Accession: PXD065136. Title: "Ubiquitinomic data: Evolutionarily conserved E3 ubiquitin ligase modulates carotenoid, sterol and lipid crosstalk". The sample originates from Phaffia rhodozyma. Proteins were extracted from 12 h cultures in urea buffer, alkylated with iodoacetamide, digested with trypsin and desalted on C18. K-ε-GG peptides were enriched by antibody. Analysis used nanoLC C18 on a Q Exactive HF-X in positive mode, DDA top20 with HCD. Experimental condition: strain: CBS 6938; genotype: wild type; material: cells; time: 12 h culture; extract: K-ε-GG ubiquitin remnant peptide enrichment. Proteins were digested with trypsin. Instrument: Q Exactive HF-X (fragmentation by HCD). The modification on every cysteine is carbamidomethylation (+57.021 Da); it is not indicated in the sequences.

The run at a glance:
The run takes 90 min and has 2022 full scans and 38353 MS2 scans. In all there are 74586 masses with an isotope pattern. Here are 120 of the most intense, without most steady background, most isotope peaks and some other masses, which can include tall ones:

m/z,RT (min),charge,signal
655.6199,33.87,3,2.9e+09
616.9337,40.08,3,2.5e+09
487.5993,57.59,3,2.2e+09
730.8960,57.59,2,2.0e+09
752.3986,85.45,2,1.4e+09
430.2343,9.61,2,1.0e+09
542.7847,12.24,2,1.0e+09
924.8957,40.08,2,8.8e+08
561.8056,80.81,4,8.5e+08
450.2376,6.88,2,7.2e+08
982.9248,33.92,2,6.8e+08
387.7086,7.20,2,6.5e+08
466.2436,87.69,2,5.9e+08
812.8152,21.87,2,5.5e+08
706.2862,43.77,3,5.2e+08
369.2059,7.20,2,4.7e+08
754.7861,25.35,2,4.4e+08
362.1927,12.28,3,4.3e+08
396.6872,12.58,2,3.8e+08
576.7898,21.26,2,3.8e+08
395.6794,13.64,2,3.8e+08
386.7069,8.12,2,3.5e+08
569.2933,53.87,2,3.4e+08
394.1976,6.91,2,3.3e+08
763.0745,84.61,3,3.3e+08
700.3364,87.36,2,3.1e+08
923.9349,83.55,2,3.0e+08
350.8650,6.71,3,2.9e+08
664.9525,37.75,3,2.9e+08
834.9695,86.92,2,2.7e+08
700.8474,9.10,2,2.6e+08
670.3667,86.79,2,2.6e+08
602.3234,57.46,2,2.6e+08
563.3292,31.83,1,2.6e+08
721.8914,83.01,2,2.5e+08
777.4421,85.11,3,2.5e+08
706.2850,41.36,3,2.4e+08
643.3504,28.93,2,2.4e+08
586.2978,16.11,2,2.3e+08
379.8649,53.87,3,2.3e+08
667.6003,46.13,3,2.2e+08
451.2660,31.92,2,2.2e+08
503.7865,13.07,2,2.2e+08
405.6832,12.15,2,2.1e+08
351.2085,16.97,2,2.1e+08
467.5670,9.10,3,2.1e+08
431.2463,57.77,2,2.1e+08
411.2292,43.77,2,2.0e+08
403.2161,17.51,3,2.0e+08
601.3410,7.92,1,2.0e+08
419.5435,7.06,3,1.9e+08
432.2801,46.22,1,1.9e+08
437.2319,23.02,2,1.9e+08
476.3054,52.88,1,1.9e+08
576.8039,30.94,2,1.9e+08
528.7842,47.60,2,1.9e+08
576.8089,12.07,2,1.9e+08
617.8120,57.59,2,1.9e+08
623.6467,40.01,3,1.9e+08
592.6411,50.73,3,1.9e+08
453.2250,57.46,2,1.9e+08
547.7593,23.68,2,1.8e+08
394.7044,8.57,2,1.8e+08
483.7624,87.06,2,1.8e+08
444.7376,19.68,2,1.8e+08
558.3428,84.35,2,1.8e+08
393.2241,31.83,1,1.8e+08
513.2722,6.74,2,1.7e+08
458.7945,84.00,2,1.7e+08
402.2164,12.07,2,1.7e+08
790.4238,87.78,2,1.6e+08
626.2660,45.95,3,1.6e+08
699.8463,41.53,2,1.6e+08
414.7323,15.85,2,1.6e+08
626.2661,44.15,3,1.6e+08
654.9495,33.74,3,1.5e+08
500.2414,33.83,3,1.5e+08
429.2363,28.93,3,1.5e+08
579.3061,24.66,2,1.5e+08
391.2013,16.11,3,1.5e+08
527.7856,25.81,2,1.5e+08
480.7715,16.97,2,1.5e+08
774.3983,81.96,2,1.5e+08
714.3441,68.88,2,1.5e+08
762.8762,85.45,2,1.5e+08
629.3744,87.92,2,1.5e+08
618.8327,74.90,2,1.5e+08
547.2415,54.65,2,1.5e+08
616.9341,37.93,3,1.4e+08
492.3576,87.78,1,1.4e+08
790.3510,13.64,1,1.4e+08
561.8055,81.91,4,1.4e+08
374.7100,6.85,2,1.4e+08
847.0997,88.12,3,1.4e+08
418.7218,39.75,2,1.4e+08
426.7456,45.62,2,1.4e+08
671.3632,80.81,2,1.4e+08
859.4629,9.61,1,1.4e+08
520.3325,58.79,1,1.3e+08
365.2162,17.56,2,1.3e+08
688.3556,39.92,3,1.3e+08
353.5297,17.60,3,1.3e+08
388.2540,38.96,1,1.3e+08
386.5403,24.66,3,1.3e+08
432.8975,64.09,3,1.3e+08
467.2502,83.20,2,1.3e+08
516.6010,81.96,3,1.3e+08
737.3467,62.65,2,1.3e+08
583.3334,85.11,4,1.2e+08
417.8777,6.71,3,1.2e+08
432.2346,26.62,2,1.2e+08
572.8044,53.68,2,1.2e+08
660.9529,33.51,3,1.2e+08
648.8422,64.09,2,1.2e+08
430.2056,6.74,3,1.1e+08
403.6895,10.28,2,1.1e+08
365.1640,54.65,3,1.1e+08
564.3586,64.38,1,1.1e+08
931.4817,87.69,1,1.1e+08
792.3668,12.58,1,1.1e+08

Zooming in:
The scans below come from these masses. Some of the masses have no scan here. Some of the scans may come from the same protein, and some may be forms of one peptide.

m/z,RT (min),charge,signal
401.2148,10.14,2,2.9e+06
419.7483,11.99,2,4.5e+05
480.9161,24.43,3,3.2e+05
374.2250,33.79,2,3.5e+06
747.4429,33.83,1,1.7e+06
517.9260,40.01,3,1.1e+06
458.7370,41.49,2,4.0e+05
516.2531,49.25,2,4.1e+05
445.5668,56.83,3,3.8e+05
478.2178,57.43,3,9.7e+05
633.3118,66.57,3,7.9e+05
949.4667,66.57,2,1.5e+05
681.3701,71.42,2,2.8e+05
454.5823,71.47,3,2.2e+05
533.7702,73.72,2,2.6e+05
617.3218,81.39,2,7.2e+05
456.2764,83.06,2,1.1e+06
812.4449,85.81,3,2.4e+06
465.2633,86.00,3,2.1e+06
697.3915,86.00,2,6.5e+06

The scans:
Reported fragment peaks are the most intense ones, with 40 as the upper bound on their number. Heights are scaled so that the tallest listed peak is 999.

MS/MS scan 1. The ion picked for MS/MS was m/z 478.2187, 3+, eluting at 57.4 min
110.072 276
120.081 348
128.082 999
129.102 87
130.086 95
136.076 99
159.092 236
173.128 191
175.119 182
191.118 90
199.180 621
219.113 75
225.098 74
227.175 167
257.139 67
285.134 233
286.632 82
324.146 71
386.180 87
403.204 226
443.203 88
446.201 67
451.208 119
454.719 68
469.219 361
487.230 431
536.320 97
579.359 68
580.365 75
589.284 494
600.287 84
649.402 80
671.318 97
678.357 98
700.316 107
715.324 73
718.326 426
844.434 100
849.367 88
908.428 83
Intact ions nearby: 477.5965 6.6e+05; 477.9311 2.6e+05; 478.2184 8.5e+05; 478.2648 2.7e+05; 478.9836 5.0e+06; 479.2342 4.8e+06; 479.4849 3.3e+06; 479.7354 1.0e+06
Leading candidate: HFTTPMEWNNR
Confidence in the match: 99%
Protein: 1,4-alpha-glucan-branching enzyme (A0A0F7SMD3, Phaffia rhodozyma)
Identified fragments: {"110.07": "H immonium", "120.08": "F immonium", "159.09": "W immonium", "175.12": "y1", "257.14": "a2", "285.13": "b2", "286.63": "y4-NH3(2+)", "386.18": "b3", "403.20": "y3", "469.22": "b4-H2O", "487.23": "b4", "589.28": "y4", "700.32": "y5-H2O", "715.32": "b6", "718.33": "y5", "849.37": "y6"}

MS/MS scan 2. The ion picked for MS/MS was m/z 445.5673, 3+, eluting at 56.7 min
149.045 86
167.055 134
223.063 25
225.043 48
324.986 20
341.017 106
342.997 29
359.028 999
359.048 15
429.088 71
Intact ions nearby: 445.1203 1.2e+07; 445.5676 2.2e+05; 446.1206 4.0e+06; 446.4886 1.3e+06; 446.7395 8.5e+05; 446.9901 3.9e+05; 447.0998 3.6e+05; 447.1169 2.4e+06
Leading candidate: LFNYGSHEVLR
Confidence in the match: 60%
Protein: 1,4-alpha-glucan-branching enzyme (A0A0F7SMD3, Phaffia rhodozyma), if the peptide is right
Identified fragments: none

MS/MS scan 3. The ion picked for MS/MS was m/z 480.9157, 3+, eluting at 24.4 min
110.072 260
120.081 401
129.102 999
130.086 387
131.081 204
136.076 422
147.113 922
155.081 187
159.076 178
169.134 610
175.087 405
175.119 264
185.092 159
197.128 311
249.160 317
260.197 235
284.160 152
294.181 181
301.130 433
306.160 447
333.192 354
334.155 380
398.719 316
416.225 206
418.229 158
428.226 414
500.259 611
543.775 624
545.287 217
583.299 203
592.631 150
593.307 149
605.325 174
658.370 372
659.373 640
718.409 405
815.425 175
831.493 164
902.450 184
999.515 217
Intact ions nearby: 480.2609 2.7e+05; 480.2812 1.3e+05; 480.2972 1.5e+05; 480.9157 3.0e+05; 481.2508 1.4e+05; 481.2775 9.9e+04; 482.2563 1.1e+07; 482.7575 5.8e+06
Leading candidate: TGPVSPSTTHSELK
Confidence in the match: 99%
Protein: AMP deaminase (A0A0F7SNI5, Phaffia rhodozyma)
Identified fragments: {"110.07": "H immonium", "129.10": "y1-H2O", "130.09": "y1-NH3", "131.08": "a2", "147.11": "y1", "159.08": "b2", "260.20": "y2", "284.16": "internal PVS", "428.23": "y12(3+)", "500.26": "y9(2+)", "543.78": "y10(2+)", "593.31": "y11(2+)", "815.43": "y7", "902.45": "y8", "999.52": "y9"}

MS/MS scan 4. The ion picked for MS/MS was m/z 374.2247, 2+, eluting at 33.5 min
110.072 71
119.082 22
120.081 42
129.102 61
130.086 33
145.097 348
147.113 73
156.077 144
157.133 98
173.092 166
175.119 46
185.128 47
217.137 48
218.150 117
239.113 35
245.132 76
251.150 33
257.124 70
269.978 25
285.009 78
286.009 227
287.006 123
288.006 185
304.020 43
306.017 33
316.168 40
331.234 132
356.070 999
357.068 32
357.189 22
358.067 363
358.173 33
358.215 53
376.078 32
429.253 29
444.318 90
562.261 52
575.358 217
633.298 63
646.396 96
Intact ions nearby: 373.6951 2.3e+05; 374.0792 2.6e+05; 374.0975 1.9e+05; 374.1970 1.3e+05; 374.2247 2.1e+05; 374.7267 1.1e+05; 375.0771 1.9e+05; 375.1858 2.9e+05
Leading candidate: TAMILAK
Confidence in the match: 99%
Protein: 1,4-alpha-glucan-branching enzyme (A0A0F7SMD3, Phaffia rhodozyma)
Identified fragments: {"129.10": "y1-H2O", "130.09": "y1-NH3", "145.10": "a2", "147.11": "y1", "173.09": "b2", "218.15": "y2", "316.17": "internal AMI", "331.23": "y3", "358.22": "internal MIL", "429.25": "internal AMIL", "444.32": "y4", "575.36": "y5", "646.40": "y6"}

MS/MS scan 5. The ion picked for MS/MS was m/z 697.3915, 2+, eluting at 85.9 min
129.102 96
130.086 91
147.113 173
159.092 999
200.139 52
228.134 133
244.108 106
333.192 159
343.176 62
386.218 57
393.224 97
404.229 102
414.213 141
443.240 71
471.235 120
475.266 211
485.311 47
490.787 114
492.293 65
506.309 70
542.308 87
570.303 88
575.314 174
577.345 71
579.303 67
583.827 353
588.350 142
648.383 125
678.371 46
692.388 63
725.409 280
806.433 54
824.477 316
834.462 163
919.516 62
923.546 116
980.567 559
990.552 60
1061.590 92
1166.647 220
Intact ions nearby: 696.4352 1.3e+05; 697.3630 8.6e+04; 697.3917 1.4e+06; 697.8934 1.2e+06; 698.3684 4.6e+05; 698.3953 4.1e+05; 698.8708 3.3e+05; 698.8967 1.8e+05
Leading candidate: GGIWGVVHIAAWK
Confidence in the match: 99%
Protein: UDP-glucose 4-epimerase (A0A0F7SJH6, Phaffia rhodozyma)
Identified fragments: {"129.10": "y1-H2O", "130.09": "y1-NH3", "147.11": "y1", "159.09": "W immonium", "200.14": "a3", "228.13": "b3", "244.11": "internal WG", "333.19": "y2", "343.18": "internal WGV", "386.22": "y3-H2O", "393.22": "internal GVVH", "404.23": "y3", "414.21": "b4", "443.24": "a5", "471.24": "b5", "475.27": "y4", "490.79": "y9(2+)", "542.31": "a6", "570.30": "b6", "575.31": "y10-NH3(2+)", "583.83": "y10(2+)", "588.35": "y5", "725.41": "y6", "806.43": "b8", "824.48": "y7", "919.52": "b9", "923.55": "y8", "980.57": "y9", "990.55": "b10", "1061.59": "b11", "1166.65": "y10"}

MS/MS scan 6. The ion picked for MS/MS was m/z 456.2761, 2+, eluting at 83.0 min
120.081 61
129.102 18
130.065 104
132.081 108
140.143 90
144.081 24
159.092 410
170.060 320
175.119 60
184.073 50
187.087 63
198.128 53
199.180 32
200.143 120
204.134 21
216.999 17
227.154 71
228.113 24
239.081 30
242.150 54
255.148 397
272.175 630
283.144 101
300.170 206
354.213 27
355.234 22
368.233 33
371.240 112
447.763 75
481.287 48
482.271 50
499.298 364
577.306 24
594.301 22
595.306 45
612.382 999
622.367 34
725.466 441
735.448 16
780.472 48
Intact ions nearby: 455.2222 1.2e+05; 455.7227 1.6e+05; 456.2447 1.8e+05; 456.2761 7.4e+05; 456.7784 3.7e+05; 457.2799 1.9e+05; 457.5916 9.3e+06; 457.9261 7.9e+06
Leading candidate: WLIQVPR
Confidence in the match: 99%
Protein: AMP deaminase (A0A0F7SNI5, Phaffia rhodozyma)
Identified fragments: {"159.09": "W immonium", "175.12": "y1", "242.15": "internal IQ", "255.15": "y2-NH3", "272.18": "y2", "300.17": "b2", "354.21": "y3-NH3", "355.23": "internal LIQ", "371.24": "y3", "447.76": "precursor-NH3(2+)", "481.29": "y4-H2O", "482.27": "y4-NH3", "499.30": "y4", "612.38": "y5", "622.37": "b5-H2O", "725.47": "y6"}

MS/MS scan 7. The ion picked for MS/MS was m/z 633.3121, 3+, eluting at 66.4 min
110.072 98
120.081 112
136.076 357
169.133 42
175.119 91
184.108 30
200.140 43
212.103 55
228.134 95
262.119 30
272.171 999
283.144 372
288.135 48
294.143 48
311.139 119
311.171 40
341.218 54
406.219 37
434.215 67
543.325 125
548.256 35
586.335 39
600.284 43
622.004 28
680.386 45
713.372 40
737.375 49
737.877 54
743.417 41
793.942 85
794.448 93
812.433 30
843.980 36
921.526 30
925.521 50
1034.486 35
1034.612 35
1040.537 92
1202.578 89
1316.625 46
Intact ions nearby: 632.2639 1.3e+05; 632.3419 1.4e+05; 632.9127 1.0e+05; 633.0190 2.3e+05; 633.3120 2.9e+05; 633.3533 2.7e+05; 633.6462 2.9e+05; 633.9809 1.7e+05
Leading candidate: YFNPAGAHPSGLIGEDPR
Confidence in the match: 90%
Protein: UDP-glucose 4-epimerase (A0A0F7SJH6, Phaffia rhodozyma)
Identified fragments: {"110.07": "H immonium", "120.08": "F immonium", "136.08": "Y immonium", "175.12": "y1", "184.11": "internal NP-CO", "212.10": "internal NP", "262.12": "internal FN", "272.17": "y2", "283.14": "a2", "311.14": "b2", "434.22": "internal PAGAH", "737.38": "y15(2+)", "737.88": "y15(2+) iso1", "1040.54": "y10"}
Probable co-eluting peptide: NLLLVLHSSNR (2+, m/z 633.37): b2 228.13, b3 341.22, y5 600.28, y6 713.37, y7 812.43, y8 925.52

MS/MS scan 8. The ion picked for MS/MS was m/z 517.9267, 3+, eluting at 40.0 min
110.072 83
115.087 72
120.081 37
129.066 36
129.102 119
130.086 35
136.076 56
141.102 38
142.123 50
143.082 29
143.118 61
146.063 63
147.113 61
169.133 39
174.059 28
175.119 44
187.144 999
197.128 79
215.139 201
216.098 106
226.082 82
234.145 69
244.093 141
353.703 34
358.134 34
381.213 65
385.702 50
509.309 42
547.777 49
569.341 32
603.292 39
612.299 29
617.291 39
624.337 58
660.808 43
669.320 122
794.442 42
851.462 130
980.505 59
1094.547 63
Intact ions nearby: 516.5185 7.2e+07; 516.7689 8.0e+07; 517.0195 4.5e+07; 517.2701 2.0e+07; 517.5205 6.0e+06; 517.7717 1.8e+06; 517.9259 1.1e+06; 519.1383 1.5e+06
Leading candidate: TINENEGGIDKFSK
Confidence in the match: 99%
Protein: 1,4-alpha-glucan-branching enzyme (A0A0F7SMD3, Phaffia rhodozyma)
Identified fragments: {"120.08": "F immonium", "129.10": "y1-H2O", "130.09": "y1-NH3", "147.11": "y1", "187.14": "a2", "197.13": "b2-H2O", "215.14": "b2", "216.10": "internal NE-CO", "226.08": "internal NE-H2O", "234.15": "y2", "244.09": "internal NE", "358.13": "internal NEN", "381.21": "y3", "509.31": "y4", "547.78": "y10(2+)", "603.29": "y11-H2O(2+)", "612.30": "y11(2+)", "624.34": "y5", "660.81": "y12-NH3(2+)", "669.32": "y12(2+)", "794.44": "y7", "851.46": "y8", "980.51": "y9", "1094.55": "y10"}

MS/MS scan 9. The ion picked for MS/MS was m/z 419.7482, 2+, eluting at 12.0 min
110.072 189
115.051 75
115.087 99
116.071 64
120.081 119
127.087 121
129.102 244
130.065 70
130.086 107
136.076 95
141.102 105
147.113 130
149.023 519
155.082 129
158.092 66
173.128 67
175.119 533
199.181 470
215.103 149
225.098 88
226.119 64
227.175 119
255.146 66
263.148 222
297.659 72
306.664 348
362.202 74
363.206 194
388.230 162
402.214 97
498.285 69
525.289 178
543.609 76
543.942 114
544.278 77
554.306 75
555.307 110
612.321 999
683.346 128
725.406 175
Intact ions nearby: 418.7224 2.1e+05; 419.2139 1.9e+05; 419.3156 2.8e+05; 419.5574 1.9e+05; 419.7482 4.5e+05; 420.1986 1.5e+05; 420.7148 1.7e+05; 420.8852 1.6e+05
Leading candidate: LLSHNVR
Confidence in the match: 99%
Protein: AMP deaminase (A0A0F7SNI5, Phaffia rhodozyma)
Identified fragments: {"110.07": "H immonium", "158.09": "y1-NH3", "175.12": "y1", "199.18": "a2", "225.10": "internal SH", "227.18": "b2", "263.15": "y4(2+)", "297.66": "y5-H2O(2+)", "306.66": "y5(2+)", "363.21": "y6(2+)", "388.23": "y3", "525.29": "y4", "612.32": "y5", "725.41": "y6"}

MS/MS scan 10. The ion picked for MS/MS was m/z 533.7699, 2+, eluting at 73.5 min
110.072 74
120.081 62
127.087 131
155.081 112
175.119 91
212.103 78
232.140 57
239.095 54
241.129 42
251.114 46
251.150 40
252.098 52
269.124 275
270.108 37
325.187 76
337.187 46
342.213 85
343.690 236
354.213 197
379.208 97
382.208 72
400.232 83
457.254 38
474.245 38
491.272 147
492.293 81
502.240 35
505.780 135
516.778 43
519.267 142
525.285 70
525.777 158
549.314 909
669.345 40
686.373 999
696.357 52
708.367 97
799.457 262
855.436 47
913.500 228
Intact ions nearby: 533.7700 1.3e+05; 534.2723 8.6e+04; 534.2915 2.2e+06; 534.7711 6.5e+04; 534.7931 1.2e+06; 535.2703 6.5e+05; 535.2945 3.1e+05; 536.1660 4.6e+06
Leading candidate: NPFGTFEVR
Confidence in the match: 90%
Protein: 1,4-alpha-glucan-branching enzyme (A0A0F7SMD3, Phaffia rhodozyma)
Identified fragments: {"120.08": "F immonium", "175.12": "y1", "212.10": "b2", "708.37": "y6", "855.44": "y7"}

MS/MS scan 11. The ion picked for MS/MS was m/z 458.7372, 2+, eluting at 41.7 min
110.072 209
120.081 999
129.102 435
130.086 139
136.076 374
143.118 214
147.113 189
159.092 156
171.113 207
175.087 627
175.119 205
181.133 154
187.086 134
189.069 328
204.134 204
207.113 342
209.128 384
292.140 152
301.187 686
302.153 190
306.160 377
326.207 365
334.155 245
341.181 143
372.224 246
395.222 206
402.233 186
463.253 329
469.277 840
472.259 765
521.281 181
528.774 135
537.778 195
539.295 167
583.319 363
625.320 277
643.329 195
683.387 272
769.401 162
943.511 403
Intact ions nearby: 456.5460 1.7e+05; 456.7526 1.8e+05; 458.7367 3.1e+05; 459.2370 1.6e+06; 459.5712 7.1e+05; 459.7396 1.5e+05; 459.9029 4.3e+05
Leading candidate: FWNPPQK
Confidence in the match: 99%
Protein: 1,4-alpha-glucan-branching enzyme (A0A0F7SMD3, Phaffia rhodozyma)
Identified fragments: {"120.08": "F immonium", "129.10": "y1-H2O", "130.09": "y1-NH3", "147.11": "y1", "159.09": "W immonium", "306.16": "a2", "334.16": "b2", "372.22": "y3", "469.28": "y4", "583.32": "y5", "769.40": "y6"}
Probable co-eluting peptide: MGIMPGHIHTPGK (3+, m/z 459.24): b2 189.07, y2 204.13, y3 301.19, b3 302.15, y4 402.23, y5 539.30, y9 943.51

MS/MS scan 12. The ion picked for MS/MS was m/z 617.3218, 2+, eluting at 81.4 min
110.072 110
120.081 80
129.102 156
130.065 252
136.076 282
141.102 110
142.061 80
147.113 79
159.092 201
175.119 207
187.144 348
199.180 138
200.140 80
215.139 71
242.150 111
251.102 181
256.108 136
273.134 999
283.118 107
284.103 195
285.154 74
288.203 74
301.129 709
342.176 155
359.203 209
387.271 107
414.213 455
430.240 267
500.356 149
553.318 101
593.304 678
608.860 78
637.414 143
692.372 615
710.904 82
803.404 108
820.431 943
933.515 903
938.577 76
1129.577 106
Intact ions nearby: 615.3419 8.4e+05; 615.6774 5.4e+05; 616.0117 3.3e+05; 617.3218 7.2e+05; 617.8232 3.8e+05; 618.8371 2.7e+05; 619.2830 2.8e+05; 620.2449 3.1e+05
Leading candidate: NWLQVYAPSR
Confidence in the match: 99%
Protein: 1,4-alpha-glucan-branching enzyme (A0A0F7SMD3, Phaffia rhodozyma)
Identified fragments: {"136.08": "Y immonium", "159.09": "W immonium", "175.12": "y1", "242.15": "internal LQ", "273.13": "a2", "283.12": "b2-H2O", "284.10": "b2-NH3", "301.13": "b2", "342.18": "y3-NH3", "359.20": "y3", "414.21": "b3", "430.24": "y4", "593.30": "y5", "692.37": "y6", "803.40": "y7-NH3", "820.43": "y7", "933.52": "y8"}

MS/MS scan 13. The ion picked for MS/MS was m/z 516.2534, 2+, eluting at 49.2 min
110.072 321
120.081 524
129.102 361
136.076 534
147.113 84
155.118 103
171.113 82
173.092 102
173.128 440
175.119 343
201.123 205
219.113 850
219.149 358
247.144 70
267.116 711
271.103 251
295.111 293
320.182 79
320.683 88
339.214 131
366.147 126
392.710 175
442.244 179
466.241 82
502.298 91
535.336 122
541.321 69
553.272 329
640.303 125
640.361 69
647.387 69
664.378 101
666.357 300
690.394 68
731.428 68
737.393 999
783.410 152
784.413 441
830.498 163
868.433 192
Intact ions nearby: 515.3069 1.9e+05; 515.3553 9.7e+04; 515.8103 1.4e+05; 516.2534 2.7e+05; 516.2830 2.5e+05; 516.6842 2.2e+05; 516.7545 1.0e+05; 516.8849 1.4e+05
Leading candidate: YMALSYQR
Confidence in the match: 99%
Protein: AMP deaminase (A0A0F7SNI5, Phaffia rhodozyma)
Identified fragments: {"136.08": "Y immonium", "175.12": "y1", "267.12": "a2", "295.11": "b2", "366.15": "b3", "466.24": "y3", "553.27": "y4", "666.36": "y5", "737.39": "y6", "868.43": "y7"}

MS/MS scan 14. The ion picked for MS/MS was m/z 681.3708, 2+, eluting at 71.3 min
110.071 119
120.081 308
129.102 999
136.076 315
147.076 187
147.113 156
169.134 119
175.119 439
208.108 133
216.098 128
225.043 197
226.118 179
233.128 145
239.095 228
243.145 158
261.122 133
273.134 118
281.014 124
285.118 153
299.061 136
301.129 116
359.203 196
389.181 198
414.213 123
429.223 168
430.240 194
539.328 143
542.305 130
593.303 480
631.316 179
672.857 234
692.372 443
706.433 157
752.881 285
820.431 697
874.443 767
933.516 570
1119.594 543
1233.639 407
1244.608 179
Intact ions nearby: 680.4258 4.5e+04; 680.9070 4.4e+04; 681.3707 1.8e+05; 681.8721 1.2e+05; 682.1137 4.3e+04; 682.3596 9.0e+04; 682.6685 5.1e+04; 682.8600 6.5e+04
Relative to scan 12, this peptide measures about 128.10 Da heavier. The peaks in common include scan 12's y1, y3, y4, y5, y6, y7 and y8. Shifted by that mass: that scan's b2 to 429.22 (b3 here), b3 to 542.31 (b4 here).
Leading candidate: KNWLQVYAPSR
Confidence in the match: 99%
Protein: 1,4-alpha-glucan-branching enzyme (A0A0F7SMD3, Phaffia rhodozyma)
Identified fragments: {"136.08": "Y immonium", "175.12": "y1", "226.12": "b2-NH3", "243.15": "b2", "273.13": "internal NW-CO", "301.13": "internal NW", "359.20": "y3", "414.21": "internal NWL", "429.22": "b3", "430.24": "y4", "542.31": "b4", "593.30": "y5", "672.86": "precursor-NH3(2+)", "692.37": "y6", "820.43": "y7", "933.52": "y8", "1119.59": "y9", "1233.64": "y10"}

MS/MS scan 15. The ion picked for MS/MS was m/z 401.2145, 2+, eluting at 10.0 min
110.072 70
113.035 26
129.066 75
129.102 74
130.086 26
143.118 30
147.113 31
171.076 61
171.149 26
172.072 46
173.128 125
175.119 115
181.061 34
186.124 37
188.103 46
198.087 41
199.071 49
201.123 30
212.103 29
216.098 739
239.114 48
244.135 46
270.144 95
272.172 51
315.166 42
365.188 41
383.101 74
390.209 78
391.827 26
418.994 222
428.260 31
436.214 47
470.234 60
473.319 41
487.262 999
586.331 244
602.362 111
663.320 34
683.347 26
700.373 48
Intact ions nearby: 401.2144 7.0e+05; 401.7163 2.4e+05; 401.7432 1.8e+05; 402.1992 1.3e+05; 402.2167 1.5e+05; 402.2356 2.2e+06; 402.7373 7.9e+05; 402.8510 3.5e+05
Leading candidate: TNVPNTR
Confidence in the match: 80%
Protein: AMP deaminase (A0A0F7SNI5, Phaffia rhodozyma), if the peptide is right
Identified fragments: {"175.12": "y1", "188.10": "a2", "198.09": "b2-H2O", "199.07": "b2-NH3", "212.10": "internal PN", "216.10": "b2", "244.14": "y4(2+)", "315.17": "b3", "390.21": "y3", "470.23": "y4-NH3", "487.26": "y4", "586.33": "y5", "683.35": "y6-NH3", "700.37": "y6"}

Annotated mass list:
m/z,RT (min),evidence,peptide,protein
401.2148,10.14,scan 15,TNVPNTR (uncertain),"AMP deaminase (A0A0F7SNI5), if the peptide is right"
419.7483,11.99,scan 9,LLSHNVR,AMP deaminase (A0A0F7SNI5)
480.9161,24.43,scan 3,TGPVSPSTTHSELK,AMP deaminase (A0A0F7SNI5)
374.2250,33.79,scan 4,TAMILAK,"1,4-alpha-glucan-branching enzyme (A0A0F7SMD3)"
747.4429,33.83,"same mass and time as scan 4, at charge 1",TAMILAK,"1,4-alpha-glucan-branching enzyme (A0A0F7SMD3)"
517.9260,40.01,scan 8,TINENEGGIDKFSK,"1,4-alpha-glucan-branching enzyme (A0A0F7SMD3)"
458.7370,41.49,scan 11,FWNPPQK,"1,4-alpha-glucan-branching enzyme (A0A0F7SMD3)"
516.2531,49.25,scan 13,YMALSYQR,AMP deaminase (A0A0F7SNI5)
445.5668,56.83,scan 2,LFNYGSHEVLR (uncertain),"1,4-alpha-glucan-branching enzyme (A0A0F7SMD3), if the peptide is right"
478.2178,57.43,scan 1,HFTTPMEWNNR,"1,4-alpha-glucan-branching enzyme (A0A0F7SMD3)"
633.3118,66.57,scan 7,YFNPAGAHPSGLIGEDPR,UDP-glucose 4-epimerase (A0A0F7SJH6)
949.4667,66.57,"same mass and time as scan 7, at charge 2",YFNPAGAHPSGLIGEDPR,UDP-glucose 4-epimerase (A0A0F7SJH6)
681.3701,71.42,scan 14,KNWLQVYAPSR,"1,4-alpha-glucan-branching enzyme (A0A0F7SMD3)"
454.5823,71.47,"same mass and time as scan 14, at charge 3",KNWLQVYAPSR,"1,4-alpha-glucan-branching enzyme (A0A0F7SMD3)"
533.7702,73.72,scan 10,NPFGTFEVR,"1,4-alpha-glucan-branching enzyme (A0A0F7SMD3)"
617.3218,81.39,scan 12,NWLQVYAPSR,"1,4-alpha-glucan-branching enzyme (A0A0F7SMD3)"
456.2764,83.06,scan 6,WLIQVPR,AMP deaminase (A0A0F7SNI5)
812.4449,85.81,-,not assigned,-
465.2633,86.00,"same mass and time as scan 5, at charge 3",GGIWGVVHIAAWK,UDP-glucose 4-epimerase (A0A0F7SJH6)
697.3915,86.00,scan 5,GGIWGVVHIAAWK,UDP-glucose 4-epimerase (A0A0F7SJH6)

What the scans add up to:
- Scans 1, 4, 8, 10, 11, 12 and 14: 7 peptides of 1,4-alpha-glucan-branching enzyme (A0A0F7SMD3, Phaffia rhodozyma). These scans cover residues 42-55, 104-112, 165-171 and 663-691 of its 693 residues. Scan 2 may belong here too.
- Scans 3, 6, 9 and 13: 4 peptides of AMP deaminase (A0A0F7SNI5, Phaffia rhodozyma). These scans cover residues 31-44, 124-131 and 464-477 of its 1037 residues. Scan 15 may belong here too.
- Scans 5 and 7: 2 peptides of UDP-glucose 4-epimerase (A0A0F7SJH6, Phaffia rhodozyma). These scans cover residues 94-106 and 198-215 of its 397 residues.